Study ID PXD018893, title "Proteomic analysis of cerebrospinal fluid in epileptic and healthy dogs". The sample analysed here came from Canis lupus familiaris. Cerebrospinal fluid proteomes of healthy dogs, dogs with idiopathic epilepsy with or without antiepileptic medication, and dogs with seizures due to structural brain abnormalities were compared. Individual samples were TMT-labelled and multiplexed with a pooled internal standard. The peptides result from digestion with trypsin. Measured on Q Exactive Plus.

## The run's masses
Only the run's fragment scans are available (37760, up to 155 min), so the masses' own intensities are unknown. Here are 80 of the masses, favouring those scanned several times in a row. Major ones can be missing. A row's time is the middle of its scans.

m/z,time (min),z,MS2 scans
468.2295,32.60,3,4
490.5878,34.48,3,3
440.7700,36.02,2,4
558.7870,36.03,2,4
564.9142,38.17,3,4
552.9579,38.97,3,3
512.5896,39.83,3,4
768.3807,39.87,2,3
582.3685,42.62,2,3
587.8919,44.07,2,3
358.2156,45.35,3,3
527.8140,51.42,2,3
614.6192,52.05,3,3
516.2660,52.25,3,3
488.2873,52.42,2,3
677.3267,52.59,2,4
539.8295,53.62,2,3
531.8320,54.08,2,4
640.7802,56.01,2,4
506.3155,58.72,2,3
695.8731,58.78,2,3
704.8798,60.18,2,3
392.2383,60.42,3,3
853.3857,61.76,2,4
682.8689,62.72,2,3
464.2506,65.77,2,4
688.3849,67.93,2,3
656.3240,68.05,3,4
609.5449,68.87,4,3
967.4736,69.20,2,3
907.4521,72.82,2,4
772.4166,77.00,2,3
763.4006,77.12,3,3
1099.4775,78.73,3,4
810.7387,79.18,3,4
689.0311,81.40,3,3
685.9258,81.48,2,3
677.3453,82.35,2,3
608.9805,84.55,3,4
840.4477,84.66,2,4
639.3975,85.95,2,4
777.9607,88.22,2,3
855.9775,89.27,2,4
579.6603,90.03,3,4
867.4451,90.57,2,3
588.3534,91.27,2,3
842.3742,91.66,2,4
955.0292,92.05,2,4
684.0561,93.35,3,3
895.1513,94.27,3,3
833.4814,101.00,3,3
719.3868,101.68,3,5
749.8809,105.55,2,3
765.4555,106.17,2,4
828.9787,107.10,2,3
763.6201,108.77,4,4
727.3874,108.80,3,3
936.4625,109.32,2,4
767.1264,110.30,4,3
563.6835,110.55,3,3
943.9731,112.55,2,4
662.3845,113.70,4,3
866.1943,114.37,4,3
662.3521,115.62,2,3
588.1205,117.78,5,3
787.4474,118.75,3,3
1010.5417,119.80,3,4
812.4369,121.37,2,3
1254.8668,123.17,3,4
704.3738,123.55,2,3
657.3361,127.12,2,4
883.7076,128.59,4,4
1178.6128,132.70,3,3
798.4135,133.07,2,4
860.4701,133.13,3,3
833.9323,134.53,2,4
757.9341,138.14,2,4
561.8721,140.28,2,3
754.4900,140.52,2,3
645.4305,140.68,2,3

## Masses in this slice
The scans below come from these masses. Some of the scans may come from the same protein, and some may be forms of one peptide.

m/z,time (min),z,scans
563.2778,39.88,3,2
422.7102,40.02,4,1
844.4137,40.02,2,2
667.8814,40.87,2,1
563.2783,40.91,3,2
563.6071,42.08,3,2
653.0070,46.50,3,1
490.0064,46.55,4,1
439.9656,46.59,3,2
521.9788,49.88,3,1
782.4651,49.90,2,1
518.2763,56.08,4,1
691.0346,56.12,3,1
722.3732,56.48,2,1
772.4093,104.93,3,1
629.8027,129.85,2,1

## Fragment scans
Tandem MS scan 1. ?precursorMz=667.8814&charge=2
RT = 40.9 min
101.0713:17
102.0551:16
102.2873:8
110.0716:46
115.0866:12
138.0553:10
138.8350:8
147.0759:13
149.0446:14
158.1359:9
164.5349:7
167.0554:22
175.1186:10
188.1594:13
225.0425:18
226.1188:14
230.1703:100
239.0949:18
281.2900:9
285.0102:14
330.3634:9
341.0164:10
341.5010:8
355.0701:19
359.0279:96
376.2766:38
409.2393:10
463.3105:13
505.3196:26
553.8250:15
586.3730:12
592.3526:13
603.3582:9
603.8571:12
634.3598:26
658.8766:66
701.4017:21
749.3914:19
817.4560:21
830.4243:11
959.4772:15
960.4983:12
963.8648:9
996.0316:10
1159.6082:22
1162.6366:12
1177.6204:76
Ions assigned:
230.1703: intact tag
658.8766: precursor-18^2+
376.2766: y(1)
505.3196: y(2)
634.3598: y(3)
701.4017: b(4)
749.3914: y(4)
102.0551: a(1)
553.8250: y(5)^2+
959.4772: b(6)
586.3730: b(3)
603.8571: y(6)^2+ 13C
603.3582: y(6)^2+
Suggested sequence: EVK(+229.16)DEEK(+229.16)
Match confidence: 99%

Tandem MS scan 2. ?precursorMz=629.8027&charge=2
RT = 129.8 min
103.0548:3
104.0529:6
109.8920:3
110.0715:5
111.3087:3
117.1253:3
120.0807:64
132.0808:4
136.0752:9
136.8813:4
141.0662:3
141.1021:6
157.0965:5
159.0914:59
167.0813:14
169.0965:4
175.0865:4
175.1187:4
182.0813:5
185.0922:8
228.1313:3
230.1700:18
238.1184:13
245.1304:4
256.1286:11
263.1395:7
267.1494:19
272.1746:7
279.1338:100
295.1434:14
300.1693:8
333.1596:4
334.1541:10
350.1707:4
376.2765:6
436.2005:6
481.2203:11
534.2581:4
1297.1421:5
Ions assigned: -
Suggested sequence: unidentified

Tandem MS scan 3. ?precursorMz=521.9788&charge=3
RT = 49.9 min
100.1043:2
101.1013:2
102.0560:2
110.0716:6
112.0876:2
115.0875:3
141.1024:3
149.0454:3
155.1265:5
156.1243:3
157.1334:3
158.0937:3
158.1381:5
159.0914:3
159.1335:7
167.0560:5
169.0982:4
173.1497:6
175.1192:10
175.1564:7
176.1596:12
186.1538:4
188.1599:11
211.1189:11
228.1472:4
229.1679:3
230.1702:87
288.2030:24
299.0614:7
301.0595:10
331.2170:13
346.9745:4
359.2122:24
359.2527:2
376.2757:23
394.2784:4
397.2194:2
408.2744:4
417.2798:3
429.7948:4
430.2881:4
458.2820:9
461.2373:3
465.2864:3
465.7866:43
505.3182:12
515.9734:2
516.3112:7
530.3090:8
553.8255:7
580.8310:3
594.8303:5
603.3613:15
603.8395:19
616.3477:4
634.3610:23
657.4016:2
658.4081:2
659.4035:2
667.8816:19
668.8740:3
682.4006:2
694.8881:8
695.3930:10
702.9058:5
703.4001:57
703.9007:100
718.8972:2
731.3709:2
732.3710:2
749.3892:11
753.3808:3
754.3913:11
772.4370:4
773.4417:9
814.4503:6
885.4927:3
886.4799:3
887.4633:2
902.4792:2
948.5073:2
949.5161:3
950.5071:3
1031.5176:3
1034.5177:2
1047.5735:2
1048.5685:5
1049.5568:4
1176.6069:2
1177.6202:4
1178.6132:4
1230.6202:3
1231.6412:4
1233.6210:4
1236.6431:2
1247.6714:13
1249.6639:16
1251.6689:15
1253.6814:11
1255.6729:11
Against scan 1, this peptide measures about 229.17 Da heavier. Shared peaks include scan 1's y(1), y(2), y(3), y(4), y(5)^2+ and y(6)^2+.
Ions assigned:
230.1702: intact tag
465.7866: b(4)^2+
359.2122: b(1)
634.3610: y(3)
376.2757: y(1)
603.3613: y(6)^2+
331.2170: a(1)
505.3182: y(2)
749.3892: y(4)
458.2820: b(2)
530.3090: b(5)^2+
553.8255: y(5)^2+
594.8303: b(6)^2+
430.2881: a(2)
408.2744: b(3)^2+
616.3477: y(3)-18
515.9734: precursor-18^3+
731.3709: y(4)-18
102.0560: immonium E
359.2527: y(1)-17
Suggested sequence: (+229.16)-EVK(+229.16)DEEK(+229.16)
Match confidence: 99%

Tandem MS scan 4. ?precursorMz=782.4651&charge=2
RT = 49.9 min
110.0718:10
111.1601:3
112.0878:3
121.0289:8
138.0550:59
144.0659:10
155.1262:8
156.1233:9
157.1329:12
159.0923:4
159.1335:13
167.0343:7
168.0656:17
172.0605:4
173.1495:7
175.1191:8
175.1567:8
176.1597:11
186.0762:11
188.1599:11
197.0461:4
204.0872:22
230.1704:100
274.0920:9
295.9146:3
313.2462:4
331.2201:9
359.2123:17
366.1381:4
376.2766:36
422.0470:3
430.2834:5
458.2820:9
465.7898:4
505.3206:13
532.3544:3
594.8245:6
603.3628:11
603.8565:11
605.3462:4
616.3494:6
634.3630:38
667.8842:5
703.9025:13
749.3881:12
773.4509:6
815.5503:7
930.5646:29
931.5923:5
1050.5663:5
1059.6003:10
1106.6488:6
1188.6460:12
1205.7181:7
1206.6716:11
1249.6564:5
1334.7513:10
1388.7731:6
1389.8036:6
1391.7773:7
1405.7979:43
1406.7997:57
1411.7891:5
The same neutral mass as scan 3, at another charge and at about the same time. Recurring here: scan 3's b(2), b(4)^2+, b(6)^2+, y(1), y(2), y(3), y(4) and y(6)^2+.
Ions assigned:
230.1704: intact tag
634.3630: y(3)
376.2766: y(1)
930.5646: b(4)
359.2123: b(1)
505.3206: y(2)
749.3881: y(4)
1188.6460: b(6)
603.3628: y(6)^2+
1059.6003: b(5)
458.2820: b(2)
331.2201: a(1)
1205.7181: y(6)
815.5503: b(3)
594.8245: b(6)^2+
1106.6488: y(5)
773.4509: precursor-18^2+
616.3494: y(3)-18
430.2834: a(2)
465.7898: b(4)^2+
Suggested sequence: (+229.16)-EVK(+229.16)DEEK(+229.16)
Match confidence: 99%

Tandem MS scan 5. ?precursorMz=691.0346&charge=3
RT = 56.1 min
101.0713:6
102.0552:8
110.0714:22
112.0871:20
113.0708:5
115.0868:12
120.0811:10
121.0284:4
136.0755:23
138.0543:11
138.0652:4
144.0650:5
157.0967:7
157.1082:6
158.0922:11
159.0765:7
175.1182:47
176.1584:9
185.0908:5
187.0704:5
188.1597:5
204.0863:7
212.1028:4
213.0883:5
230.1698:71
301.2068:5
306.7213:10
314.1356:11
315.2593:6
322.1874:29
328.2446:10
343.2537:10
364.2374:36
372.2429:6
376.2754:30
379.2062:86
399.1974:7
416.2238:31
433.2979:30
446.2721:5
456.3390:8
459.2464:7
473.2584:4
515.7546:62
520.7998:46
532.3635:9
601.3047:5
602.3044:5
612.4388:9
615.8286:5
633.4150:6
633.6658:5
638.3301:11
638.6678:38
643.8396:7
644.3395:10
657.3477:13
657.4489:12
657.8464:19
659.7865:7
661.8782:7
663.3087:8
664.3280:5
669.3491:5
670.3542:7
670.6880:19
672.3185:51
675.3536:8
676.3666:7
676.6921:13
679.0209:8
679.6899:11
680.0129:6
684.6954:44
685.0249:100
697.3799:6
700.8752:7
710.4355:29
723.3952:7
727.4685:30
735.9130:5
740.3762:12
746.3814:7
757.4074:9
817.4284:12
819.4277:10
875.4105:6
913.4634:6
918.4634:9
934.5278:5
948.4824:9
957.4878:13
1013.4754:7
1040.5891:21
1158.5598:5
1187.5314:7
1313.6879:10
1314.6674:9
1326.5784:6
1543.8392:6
Ions assigned:
685.0249: precursor-17^3+
379.2062: y(7)^2+
230.1698: intact tag
515.7546: y(10)^2+
672.3185: y(13)^2+
175.1182: y(1)
520.7998: b(7)^2+
684.6954: precursor-18^3+
364.2374: b(4)^2+
416.2238: y(4)
727.4685: b(4)
710.4355: b(4)-17
1040.5891: b(7)
112.0871: immonium R-17
657.8464: b(10)^2+ 13C
657.3477: b(10)^2+
740.3762: y(7)-17
158.0922: y(1)-17
314.1356: int DPT
1313.6879: b(10)
343.2537: b(1)
819.4277: b(13)-17^2+
306.7213: b(3)^2+
948.4824: b(16)^2+
757.4074: y(7)
612.4388: b(3)
663.3087: y(13)-18^2+
456.3390: b(2)
670.3542: y(6)-17 13C
159.0765: int AS
157.0967: int PS-28
1013.4754: y(10)-17
399.1974: y(4)-17
315.2593: a(1)
157.1082: y(1)-18
213.0883: int DP
669.3491: y(6)-17
185.0908: int PS
187.0704: int DA
Suggested sequence: (+229.16)-LLRDPTDASDANRPSGR as its M+1 isotope
Match confidence: 99%

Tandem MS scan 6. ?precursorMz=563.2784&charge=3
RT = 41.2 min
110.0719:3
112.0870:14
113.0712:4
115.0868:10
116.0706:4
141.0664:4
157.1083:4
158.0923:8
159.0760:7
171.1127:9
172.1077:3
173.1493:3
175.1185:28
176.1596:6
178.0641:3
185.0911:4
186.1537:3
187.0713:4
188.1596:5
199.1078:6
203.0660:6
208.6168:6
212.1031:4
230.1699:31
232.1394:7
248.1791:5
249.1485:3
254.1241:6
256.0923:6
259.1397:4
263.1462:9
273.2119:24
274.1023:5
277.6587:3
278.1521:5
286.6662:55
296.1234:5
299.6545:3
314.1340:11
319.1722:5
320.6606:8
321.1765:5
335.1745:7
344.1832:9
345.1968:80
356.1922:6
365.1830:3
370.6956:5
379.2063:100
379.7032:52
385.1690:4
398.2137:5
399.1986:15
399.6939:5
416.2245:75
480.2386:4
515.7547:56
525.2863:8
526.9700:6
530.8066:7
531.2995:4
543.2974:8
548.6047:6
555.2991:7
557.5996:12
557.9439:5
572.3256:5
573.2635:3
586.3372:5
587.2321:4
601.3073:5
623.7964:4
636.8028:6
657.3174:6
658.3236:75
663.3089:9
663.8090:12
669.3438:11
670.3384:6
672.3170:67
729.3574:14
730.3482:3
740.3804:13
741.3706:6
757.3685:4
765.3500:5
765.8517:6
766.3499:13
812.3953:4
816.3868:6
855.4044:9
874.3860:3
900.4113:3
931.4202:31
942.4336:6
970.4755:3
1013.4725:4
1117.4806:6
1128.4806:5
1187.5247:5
Ions assigned:
379.2063: y(7)^2+
345.1968: b(1)
416.2245: y(4)
658.3236: b(4)
672.3170: y(13)^2+
515.7547: y(10)^2+
286.6662: y(5)^2+
230.1699: intact tag
931.4202: b(7)
175.1185: y(1)
399.1986: y(4)-17
729.3574: b(5)
112.0870: immonium R-17
740.3804: y(7)-17
557.5996: precursor-17^3+
663.8090: y(13)-17^2+
669.3438: y(6)-17
314.1340: int PTD
171.1127: int PT-28
855.4044: y(8)-17
663.3089: y(13)-18^2+
543.2974: b(3)
158.0923: y(1)-17
525.2863: b(3)-18
555.2991: y(5)-17
335.1745: y(6)-17^2+
232.1394: y(2)
159.0760: int AS
199.1078: int PT
208.6168: y(4)^2+
636.8028: b(10)^2+
942.4336: y(9)-17
256.0923: int DAS-18
816.3868: b(6)
203.0660: int SD
296.1234: int PTD-18
370.6956: y(7)-17^2+
398.2137: y(4)-18
274.1023: int DAS
278.1521: y(5)-17^2+
319.1722: y(3)
572.3256: y(5)
587.2321: int PTDASD
141.0664: int AS-18
187.0713: int DA
623.7964: y(12)^2+
385.1690: int PTDA
157.1083: y(1)-18
1013.4725: y(10)-17
480.2386: y(9)^2+
185.0911: int PS
573.2635: y(11)^2+
277.6587: y(5)-18^2+
Suggested sequence: (+229.16)-DPTDASDANRPSGR
Match confidence: 99%

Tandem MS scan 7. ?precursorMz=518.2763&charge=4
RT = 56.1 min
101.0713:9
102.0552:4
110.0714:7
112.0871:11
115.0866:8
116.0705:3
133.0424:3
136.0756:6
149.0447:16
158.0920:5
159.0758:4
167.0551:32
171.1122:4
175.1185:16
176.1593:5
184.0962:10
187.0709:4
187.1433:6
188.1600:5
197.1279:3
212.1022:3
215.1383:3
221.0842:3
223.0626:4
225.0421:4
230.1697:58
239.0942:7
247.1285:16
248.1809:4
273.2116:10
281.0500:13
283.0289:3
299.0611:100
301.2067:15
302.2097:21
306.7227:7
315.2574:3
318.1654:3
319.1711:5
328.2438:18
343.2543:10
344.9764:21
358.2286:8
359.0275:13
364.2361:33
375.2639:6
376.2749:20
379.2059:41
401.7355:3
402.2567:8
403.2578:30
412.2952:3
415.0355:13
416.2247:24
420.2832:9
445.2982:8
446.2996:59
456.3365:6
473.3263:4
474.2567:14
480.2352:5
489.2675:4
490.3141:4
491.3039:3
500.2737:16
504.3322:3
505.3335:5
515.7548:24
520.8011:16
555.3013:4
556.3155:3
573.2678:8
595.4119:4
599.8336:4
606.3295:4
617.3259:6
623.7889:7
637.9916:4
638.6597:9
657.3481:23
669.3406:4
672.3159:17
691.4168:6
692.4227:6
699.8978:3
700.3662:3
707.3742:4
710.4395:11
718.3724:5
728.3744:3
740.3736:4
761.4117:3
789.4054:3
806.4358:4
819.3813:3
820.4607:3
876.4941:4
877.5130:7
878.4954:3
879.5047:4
Against scan 6, this peptide measures about 382.26 Da heavier. The peaks in common include scan 6's y(3), y(4), y(7)^2+, y(9)^2+, y(10)^2+, y(11)^2+, y(12)^2+ and y(13)^2+.
Ions assigned:
230.1697: intact tag
379.2059: y(7)^2+
364.2361: b(4)^2+
515.7548: y(10)^2+
416.2247: y(4)
657.3481: b(10)^2+
672.3159: y(13)^2+
175.1185: y(1)
520.8011: b(7)^2+
112.0871: immonium R-17
710.4395: b(4)-17
343.2543: b(1)
573.2678: y(11)^2+
306.7227: b(3)^2+
623.7889: y(12)^2+
456.3365: b(2)
158.0920: y(1)-17
480.2352: y(9)^2+
319.1711: y(3)
555.3013: y(5)-17
599.8336: b(9)^2+
595.4119: b(3)-17
669.3406: y(6)-17
740.3736: y(7)-17
315.2574: a(1)
556.3155: b(8)^2+
Suggested sequence: (+229.16)-LLRDPTDASDANRPSGR
Match confidence: 99%

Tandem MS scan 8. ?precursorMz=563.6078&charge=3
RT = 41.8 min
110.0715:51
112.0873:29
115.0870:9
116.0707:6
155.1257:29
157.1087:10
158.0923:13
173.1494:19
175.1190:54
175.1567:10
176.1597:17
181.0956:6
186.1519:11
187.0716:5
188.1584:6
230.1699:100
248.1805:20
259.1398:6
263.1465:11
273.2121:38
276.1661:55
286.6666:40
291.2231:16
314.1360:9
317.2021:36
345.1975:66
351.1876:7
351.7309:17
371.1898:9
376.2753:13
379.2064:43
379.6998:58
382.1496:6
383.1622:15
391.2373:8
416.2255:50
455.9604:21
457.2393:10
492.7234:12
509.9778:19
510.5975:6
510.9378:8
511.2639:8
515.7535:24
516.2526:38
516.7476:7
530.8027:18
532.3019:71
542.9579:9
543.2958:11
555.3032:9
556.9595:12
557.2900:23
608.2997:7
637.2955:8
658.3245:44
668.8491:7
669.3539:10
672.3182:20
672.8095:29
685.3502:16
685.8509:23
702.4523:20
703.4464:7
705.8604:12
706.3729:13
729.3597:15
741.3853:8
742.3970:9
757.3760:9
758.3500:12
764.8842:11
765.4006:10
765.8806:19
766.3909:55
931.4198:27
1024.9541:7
Relative to scan 6, the neutral mass is about 0.99 Da heavier. Shared peaks include scan 6's b(1), b(3), b(4), b(5), b(7), y(1), y(4) and y(5)^2+. Shifted by that mass, divided by the ion's charge: that scan's b(10)^2+ to 637.2955, y(7)^2+ to 379.6998, y(13)^2+ to 672.8095.
Ions assigned:
230.1699: intact tag
345.1975: b(1)
379.6998: y(7)^2+
175.1190: y(1)
416.2255: y(4)
658.3245: b(4)
286.6666: y(5)^2+
317.2021: a(1)
672.8095: y(13)^2+
112.0873: immonium R-17
931.4198: b(7)
729.3597: b(5)
158.0923: y(1)-17
543.2958: b(3)
157.1087: y(1)-18
314.1360: int PTD
371.1898: y(7)-17^2+
555.3032: y(5)-17
637.2955: b(10)^2+
Suggested sequence: (+229.16)-DPTDASDAN(+0.98)RPSGR
Match confidence: 98%

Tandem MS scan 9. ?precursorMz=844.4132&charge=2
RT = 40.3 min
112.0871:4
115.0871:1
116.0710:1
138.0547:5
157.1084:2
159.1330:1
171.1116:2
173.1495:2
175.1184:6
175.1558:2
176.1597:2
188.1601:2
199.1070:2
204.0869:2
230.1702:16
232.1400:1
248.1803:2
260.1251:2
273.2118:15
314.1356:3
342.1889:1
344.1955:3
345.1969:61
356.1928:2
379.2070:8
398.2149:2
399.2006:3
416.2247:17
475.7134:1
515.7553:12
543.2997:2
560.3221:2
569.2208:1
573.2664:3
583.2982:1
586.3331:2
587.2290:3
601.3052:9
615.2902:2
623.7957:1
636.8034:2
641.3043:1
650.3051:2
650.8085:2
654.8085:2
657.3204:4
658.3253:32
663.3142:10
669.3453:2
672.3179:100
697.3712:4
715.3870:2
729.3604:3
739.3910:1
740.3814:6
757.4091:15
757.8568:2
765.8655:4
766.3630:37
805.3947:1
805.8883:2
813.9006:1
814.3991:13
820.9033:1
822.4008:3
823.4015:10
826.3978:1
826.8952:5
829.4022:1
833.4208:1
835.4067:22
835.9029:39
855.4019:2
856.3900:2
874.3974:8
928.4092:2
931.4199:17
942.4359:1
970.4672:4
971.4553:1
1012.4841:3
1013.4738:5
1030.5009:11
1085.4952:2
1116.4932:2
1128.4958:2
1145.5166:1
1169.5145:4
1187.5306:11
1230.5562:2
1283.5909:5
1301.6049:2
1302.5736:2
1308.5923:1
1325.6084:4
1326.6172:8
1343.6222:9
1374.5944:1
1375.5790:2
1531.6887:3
Same neutral mass as scan 6, in a different charge state. Recurring here: scan 6's y(1), y(2), y(4), y(7)^2+, y(10)^2+, y(11)^2+, y(12)^2+ and y(13)^2+.
Ions assigned:
672.3179: y(13)^2+
345.1969: b(1)
835.9029: precursor-17^2+
658.3253: b(4)
835.4067: precursor-18^2+
931.4199: b(7)
416.2247: y(4)
230.1702: intact tag
757.4091: y(7)
515.7553: y(10)^2+
1030.5009: y(10)
663.3142: y(13)-18^2+
1343.6222: y(13)
379.2070: y(7)^2+
1326.6172: y(13)-17
175.1184: y(1)
740.3814: y(7)-17
1013.4738: y(10)-17
112.0871: immonium R-17
1325.6084: y(13)-18
399.2006: y(4)-17
729.3604: b(5)
314.1356: int PTD
587.2290: int PTDASD
573.2664: y(11)^2+
1012.4841: y(10)-18
636.8034: b(10)^2+
543.2997: b(3)
1116.4932: b(9)
171.1116: int PT-28
199.1070: int PT
157.1084: y(1)-18
398.2149: y(4)-18
669.3453: y(6)-17
1128.4958: y(11)-17
855.4019: y(8)-17
232.1400: y(2)
1145.5166: y(11)
342.1889: int ANR
623.7957: y(12)^2+
942.4359: y(9)-17
739.3910: y(7)-18
Suggested sequence: (+229.16)-DPTDASDANRPSGR
Match confidence: 99%

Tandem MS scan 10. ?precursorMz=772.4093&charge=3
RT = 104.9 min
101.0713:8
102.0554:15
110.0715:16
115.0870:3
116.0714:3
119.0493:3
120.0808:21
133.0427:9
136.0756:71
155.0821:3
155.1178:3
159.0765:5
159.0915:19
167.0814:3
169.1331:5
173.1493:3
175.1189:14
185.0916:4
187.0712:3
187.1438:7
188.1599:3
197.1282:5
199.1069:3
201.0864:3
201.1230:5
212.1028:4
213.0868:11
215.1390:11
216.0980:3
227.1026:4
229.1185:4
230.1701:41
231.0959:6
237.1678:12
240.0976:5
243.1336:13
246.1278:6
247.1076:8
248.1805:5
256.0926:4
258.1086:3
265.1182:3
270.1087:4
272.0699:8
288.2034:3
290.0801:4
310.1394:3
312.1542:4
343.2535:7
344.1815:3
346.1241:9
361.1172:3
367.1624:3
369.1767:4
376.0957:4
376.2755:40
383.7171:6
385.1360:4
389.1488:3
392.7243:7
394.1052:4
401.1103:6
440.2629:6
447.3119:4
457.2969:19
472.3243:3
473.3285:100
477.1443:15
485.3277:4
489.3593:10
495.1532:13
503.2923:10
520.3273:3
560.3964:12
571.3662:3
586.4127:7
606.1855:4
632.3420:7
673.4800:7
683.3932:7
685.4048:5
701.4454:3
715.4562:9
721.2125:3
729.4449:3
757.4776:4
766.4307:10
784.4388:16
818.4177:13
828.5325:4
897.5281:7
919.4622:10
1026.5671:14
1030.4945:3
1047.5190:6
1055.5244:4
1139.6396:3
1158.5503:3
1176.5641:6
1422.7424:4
Ions assigned:
230.1701: intact tag
159.0915: immonium W
457.2969: b(2)
784.4388: b(5)
102.0554: immonium E
1026.5671: b(7)
175.1189: y(1)
818.4177: y(6)
766.4307: b(5)-18
919.4622: y(7)
503.2923: y(4)
101.0713: immonium Q
683.3932: b(4)
897.5281: b(6)
343.2535: b(1)
632.3420: y(5)
1047.5190: y(8)
1176.5641: y(9)
1030.4945: y(8)-17
1139.6396: b(8)
288.2034: y(2)
1158.5503: y(9)-18
344.1815: int ETL
Suggested sequence: (+229.16)-LNPETLELEQTWETNIR
Match confidence: 99%

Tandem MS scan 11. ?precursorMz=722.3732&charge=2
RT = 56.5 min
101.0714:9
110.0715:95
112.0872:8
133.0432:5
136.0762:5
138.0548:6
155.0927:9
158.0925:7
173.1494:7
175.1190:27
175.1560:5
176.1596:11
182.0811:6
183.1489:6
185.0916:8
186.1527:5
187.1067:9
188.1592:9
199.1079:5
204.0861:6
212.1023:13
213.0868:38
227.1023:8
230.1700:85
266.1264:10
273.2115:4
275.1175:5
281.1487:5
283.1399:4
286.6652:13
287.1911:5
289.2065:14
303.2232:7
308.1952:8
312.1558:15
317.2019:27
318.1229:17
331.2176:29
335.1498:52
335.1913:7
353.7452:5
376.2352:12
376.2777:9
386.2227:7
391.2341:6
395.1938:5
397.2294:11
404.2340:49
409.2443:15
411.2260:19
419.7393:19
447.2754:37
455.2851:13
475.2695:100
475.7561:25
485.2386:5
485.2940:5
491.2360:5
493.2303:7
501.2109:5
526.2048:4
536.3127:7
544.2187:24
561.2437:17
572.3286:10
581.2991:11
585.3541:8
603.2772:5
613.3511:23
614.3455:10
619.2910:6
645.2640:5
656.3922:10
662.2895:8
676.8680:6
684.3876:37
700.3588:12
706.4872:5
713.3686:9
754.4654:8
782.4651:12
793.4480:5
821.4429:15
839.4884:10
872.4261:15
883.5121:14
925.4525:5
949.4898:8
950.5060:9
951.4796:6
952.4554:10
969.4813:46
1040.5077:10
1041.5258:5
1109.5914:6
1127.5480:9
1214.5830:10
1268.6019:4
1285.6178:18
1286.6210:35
Ions assigned:
475.2695: b(3)
230.1700: intact tag
335.1498: y(2)
404.2340: b(2)
969.4813: y(8)
447.2754: a(3)
175.1190: y(1)
317.2019: b(1)
544.2187: y(4)-17
561.2437: y(4)
318.1229: y(2)-17
872.4261: y(7)
409.2443: int PPIT
883.5121: b(7)
289.2065: a(1)
782.4651: b(6)
376.2352: a(2)
572.3286: b(4)
1040.5077: y(9)
952.4554: y(8)-17
1127.5480: y(10)
713.3686: precursor-18^2+
112.0872: immonium R-17
308.1952: int PPI
662.2895: y(5)
754.4654: a(6)
158.0925: y(1)-17
386.2227: b(2)-18
951.4796: y(8)-18
1109.5914: b(9)
645.2640: y(5)-17
133.0432: immonium C(cam)
485.2386: y(8)^2+
Suggested sequence: (+229.16)-SSAPPITPEC(+57.02)R
Match confidence: 90%

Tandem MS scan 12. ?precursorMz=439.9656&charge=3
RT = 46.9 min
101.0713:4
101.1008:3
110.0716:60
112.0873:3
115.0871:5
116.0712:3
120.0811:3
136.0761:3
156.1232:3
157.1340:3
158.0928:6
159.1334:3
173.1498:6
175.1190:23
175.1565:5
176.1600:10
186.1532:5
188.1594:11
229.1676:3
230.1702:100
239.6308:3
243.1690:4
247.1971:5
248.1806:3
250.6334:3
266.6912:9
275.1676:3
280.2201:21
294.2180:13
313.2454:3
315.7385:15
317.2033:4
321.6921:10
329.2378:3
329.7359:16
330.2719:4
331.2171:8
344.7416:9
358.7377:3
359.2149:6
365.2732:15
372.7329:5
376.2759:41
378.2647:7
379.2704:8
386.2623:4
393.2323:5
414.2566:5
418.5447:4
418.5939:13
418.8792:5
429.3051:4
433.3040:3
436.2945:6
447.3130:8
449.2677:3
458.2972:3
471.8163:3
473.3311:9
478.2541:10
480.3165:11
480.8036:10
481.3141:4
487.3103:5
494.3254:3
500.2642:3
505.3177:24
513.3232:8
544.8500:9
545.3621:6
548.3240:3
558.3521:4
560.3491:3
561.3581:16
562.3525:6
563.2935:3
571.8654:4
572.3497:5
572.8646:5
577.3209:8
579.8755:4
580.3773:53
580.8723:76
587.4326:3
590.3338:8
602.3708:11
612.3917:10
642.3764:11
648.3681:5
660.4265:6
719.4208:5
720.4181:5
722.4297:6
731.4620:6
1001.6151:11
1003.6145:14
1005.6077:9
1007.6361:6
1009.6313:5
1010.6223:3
Ions assigned:
230.1702: intact tag
376.2759: y(1)
329.7359: b(2)^2+
561.3581: y(4)
294.2180: b(1)^2+
379.2704: b(3)^2+
660.4265: y(5)
731.4620: y(6)
487.3103: y(3)-17
433.3040: y(2)
587.4326: b(1)
471.8163: b(6)^2+
Suggested sequence: (+229.16)-K(+229.16)AVGAGK(+229.16)
Match confidence: 90%

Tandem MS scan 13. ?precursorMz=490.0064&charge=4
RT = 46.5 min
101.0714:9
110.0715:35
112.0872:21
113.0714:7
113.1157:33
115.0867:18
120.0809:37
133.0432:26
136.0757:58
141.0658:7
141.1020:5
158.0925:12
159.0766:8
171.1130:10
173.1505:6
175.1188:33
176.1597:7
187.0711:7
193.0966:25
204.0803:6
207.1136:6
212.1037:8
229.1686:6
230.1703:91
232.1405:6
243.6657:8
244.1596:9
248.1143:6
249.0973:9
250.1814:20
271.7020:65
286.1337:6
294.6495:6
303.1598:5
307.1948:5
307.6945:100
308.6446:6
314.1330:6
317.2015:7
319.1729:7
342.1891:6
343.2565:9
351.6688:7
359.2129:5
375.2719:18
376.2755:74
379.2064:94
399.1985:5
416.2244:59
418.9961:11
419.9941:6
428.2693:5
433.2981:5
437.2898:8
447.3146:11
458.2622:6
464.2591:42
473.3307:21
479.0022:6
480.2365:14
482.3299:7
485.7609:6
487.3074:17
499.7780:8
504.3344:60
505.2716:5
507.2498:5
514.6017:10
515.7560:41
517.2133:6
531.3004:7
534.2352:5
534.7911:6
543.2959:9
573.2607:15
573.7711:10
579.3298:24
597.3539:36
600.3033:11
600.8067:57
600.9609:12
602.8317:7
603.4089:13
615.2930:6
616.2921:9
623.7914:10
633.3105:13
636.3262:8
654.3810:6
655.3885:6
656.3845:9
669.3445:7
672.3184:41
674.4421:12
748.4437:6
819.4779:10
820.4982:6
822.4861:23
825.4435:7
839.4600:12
Compared with scan 7, the neutral mass is about 113.08 Da lighter. Shared peaks include scan 7's y(1), y(3), y(4), y(7)^2+, y(9)^2+, y(10)^2+, y(12)^2+ and y(13)^2+. Moved by the same mass, divided by the ion's charge: scan 7's b(3)^2+ to 250.1814 (b(2)^2+ here), b(4)^2+ to 307.6945 (b(3)^2+ here), b(7)^2+ to 464.2591 (b(6)^2+ here), b(8)^2+ to 499.7780 (b(7)^2+ here), b(9)^2+ to 543.2959 (b(8)^2+ here).
Ions assigned:
307.6945: b(3)^2+
379.2064: y(7)^2+
230.1703: intact tag
416.2244: y(4)
600.8067: b(9)^2+
464.2591: b(6)^2+
515.7560: y(10)^2+
672.3184: y(13)^2+
597.3539: b(3)-17
175.1188: y(1)
112.0872: immonium R-17
250.1814: b(2)^2+
480.2365: y(9)^2+
158.0925: y(1)-17
623.7914: y(12)^2+
514.6017: b(12)^3+
543.2959: b(8)^2+
343.2565: b(1)
636.3262: b(10)^2+
499.7780: b(7)^2+
319.1729: y(3)
669.3445: y(6)-17
482.3299: b(2)-17
232.1405: y(2)
314.1330: int DPT
342.1891: int ANR
399.1985: y(4)-17
Suggested sequence: (+229.16)-LRDPTDASDANRPSGR
Match confidence: 99%

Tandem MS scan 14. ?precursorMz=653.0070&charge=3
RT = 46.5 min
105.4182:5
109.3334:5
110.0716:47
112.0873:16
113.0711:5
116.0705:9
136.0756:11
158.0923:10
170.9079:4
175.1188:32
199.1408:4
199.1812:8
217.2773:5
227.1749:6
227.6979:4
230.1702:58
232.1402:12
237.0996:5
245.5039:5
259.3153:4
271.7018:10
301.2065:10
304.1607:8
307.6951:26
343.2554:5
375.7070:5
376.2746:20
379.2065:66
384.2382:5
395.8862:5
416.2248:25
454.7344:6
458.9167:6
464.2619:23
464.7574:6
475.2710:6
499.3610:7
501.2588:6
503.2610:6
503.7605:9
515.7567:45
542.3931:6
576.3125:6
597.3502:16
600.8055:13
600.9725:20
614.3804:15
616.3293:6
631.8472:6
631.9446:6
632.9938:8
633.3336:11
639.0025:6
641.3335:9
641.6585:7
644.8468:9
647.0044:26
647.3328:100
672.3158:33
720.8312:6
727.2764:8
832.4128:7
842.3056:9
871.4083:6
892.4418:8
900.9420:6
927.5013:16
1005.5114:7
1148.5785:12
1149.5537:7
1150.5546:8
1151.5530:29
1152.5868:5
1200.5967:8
The same neutral mass as scan 13, at another charge and at about the same time. Shared peaks include scan 13's b(6)^2+, b(9)^2+, y(1), y(2), y(4), y(7)^2+, y(10)^2+ and y(13)^2+.
Ions assigned:
647.3328: precursor-17^3+
379.2065: y(7)^2+
230.1702: intact tag
515.7567: y(10)^2+
672.3158: y(13)^2+
175.1188: y(1)
647.0044: precursor-18^3+
307.6951: b(3)^2+
416.2248: y(4)
464.2619: b(6)^2+
112.0873: immonium R-17
597.3502: b(3)-17
927.5013: b(6)
614.3804: b(3)
600.8055: b(9)^2+
232.1402: y(2)
158.0923: y(1)-17
1200.5967: b(9)
499.3610: b(2)
720.8312: y(14)-18^2+
343.2554: b(1)
Suggested sequence: (+229.16)-LRDPTDASDANRPSGR
Match confidence: 99%

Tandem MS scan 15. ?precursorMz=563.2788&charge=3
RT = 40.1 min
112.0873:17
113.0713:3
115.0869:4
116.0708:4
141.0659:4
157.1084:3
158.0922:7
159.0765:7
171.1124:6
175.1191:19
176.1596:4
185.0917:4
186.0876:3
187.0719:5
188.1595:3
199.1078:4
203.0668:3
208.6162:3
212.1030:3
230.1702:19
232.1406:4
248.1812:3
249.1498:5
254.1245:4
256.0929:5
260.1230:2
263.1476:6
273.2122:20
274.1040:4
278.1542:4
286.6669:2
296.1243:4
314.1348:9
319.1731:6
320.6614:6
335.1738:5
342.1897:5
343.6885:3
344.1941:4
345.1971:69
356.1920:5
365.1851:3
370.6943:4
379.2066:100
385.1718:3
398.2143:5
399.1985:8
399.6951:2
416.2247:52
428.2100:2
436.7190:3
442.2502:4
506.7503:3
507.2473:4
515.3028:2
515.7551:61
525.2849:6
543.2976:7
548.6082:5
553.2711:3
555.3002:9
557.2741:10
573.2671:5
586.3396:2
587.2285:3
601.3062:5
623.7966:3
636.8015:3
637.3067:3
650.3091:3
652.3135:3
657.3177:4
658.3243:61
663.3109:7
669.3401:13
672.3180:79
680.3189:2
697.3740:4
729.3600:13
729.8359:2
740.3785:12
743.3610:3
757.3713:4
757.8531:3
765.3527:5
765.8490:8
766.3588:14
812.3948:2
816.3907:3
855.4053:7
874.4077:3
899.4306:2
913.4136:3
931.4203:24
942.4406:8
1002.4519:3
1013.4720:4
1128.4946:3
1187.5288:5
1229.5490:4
Same precursor as scan 6. Recurring here: that scan's y(4), y(4)^2+, y(5)^2+, y(7)^2+, y(10)^2+, y(11)^2+, y(12)^2+ and y(13)^2+.
Ions assigned:
379.2066: y(7)^2+
672.3180: y(13)^2+
345.1971: b(1)
515.7551: y(10)^2+
658.3243: b(4)
416.2247: y(4)
931.4203: b(7)
230.1702: intact tag
175.1191: y(1)
112.0873: immonium R-17
729.3600: b(5)
669.3401: y(6)-17
740.3785: y(7)-17
557.2741: precursor-18^3+
314.1348: int PTD
555.3002: y(5)-17
399.1985: y(4)-17
942.4406: y(9)-17
663.3109: y(13)-18^2+
855.4053: y(8)-17
159.0765: int AS
543.2976: b(3)
158.0922: y(1)-17
171.1124: int PT-28
525.2849: b(3)-18
319.1731: y(3)
342.1897: int ANR
187.0719: int DA
335.1738: y(6)-17^2+
256.0929: int DAS-18
398.2143: y(4)-18
573.2671: y(11)^2+
199.1078: int PT
370.6943: y(7)-17^2+
232.1406: y(2)
507.2473: y(10)-18^2+ 13C
442.2502: b(2)
296.1243: int PTD-18
1229.5490: y(12)-17
141.0659: int AS-18
274.1040: int DAS
185.0917: int PS
278.1542: y(5)-17^2+
1013.4720: y(10)-17
186.0876: int AN
623.7966: y(12)^2+
343.6885: y(6)^2+
506.7503: y(10)-18^2+
637.3067: b(10)^2+ 13C
436.7190: y(8)^2+
385.1718: int PTDA
587.2285: int PTDASD
816.3907: b(6)
1002.4519: b(8)
203.0668: int SD
1128.4946: y(11)-17
636.8015: b(10)^2+
157.1084: y(1)-18
208.6162: y(4)^2+
913.4136: b(7)-18
515.3028: a(3)
428.2100: y(8)-17^2+
286.6669: y(5)^2+
Suggested sequence: (+229.16)-DPTDASDANRPSGR
Match confidence: 99%

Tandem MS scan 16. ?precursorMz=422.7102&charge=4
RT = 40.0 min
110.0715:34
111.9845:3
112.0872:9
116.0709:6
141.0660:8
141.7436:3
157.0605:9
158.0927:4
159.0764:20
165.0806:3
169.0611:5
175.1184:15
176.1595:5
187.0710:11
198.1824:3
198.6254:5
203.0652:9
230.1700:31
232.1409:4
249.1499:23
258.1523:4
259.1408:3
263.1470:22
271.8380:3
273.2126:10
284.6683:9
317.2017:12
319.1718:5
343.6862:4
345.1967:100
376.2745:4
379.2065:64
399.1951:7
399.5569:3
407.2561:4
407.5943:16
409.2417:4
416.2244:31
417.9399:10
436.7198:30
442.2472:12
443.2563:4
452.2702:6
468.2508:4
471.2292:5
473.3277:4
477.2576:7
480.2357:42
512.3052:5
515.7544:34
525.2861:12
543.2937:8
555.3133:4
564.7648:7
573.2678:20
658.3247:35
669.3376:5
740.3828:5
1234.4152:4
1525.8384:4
The same neutral mass as scan 9, at another charge and at about the same time. Recurring here: that scan's b(3), b(4), y(1), y(2), y(4), y(7)^2+, y(10)^2+ and y(11)^2+.
Ions assigned:
345.1967: b(1)
379.2065: y(7)^2+
480.2357: y(9)^2+
658.3247: b(4)
515.7544: y(10)^2+
416.2244: y(4)
230.1700: intact tag
436.7198: y(8)^2+
159.0764: int AS
573.2678: y(11)^2+
175.1184: y(1)
442.2472: b(2)
317.2017: a(1)
525.2861: b(3)-18
187.0710: int DA
203.0652: int SD
112.0872: immonium R-17
141.0660: int AS-18
543.2937: b(3)
399.1951: y(4)-17
740.3828: y(7)-17
669.3376: y(6)-17
471.2292: y(9)-18^2+
319.1718: y(3)
158.0927: y(1)-17
232.1409: y(2)
343.6862: y(6)^2+
Suggested sequence: (+229.16)-DPTDASDANRPSGR
Match confidence: 99%

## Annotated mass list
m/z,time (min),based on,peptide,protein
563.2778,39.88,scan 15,(+229.16)-DPTDASDANRPSGR,SHLD1
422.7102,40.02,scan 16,(+229.16)-DPTDASDANRPSGR,SHLD1
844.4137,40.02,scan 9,(+229.16)-DPTDASDANRPSGR,SHLD1
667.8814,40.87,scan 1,EVK(+229.16)DEEK(+229.16),SHLD1
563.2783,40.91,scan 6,(+229.16)-DPTDASDANRPSGR,SHLD1
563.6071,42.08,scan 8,(+229.16)-DPTDASDAN(+0.98)RPSGR,SHLD1
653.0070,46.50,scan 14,(+229.16)-LRDPTDASDANRPSGR,SHLD1
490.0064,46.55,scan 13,(+229.16)-LRDPTDASDANRPSGR,SHLD1
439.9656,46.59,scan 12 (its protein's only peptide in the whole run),(+229.16)-K(+229.16)AVGAGK(+229.16),Tr-type G domain-containing protein (A0A8I3S0I8) (rests on one peptide)
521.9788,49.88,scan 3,(+229.16)-EVK(+229.16)DEEK(+229.16),SHLD1
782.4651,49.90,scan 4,(+229.16)-EVK(+229.16)DEEK(+229.16),SHLD1
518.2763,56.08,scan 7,(+229.16)-LLRDPTDASDANRPSGR,SHLD1
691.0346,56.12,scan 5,(+229.16)-LLRDPTDASDANRPSGR as its M+1 isotope,SHLD1
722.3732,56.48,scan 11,(+229.16)-SSAPPITPEC(+57.02)R,SHLD1
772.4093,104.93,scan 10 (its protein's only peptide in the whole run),(+229.16)-LNPETLELEQTWETNIR,MYOC (rests on one peptide)
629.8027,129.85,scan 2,unassigned,-

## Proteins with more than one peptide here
- Scans 1, 3, 4, 5, 6, 7, 8, 9, 11, 13, 14, 15 and 16: 5 peptides of Secretogranin-1 (SHLD1, A0A8C0QEE4). These scans cover residues 175-185, 194-200 and 212-228 of its 796 residues.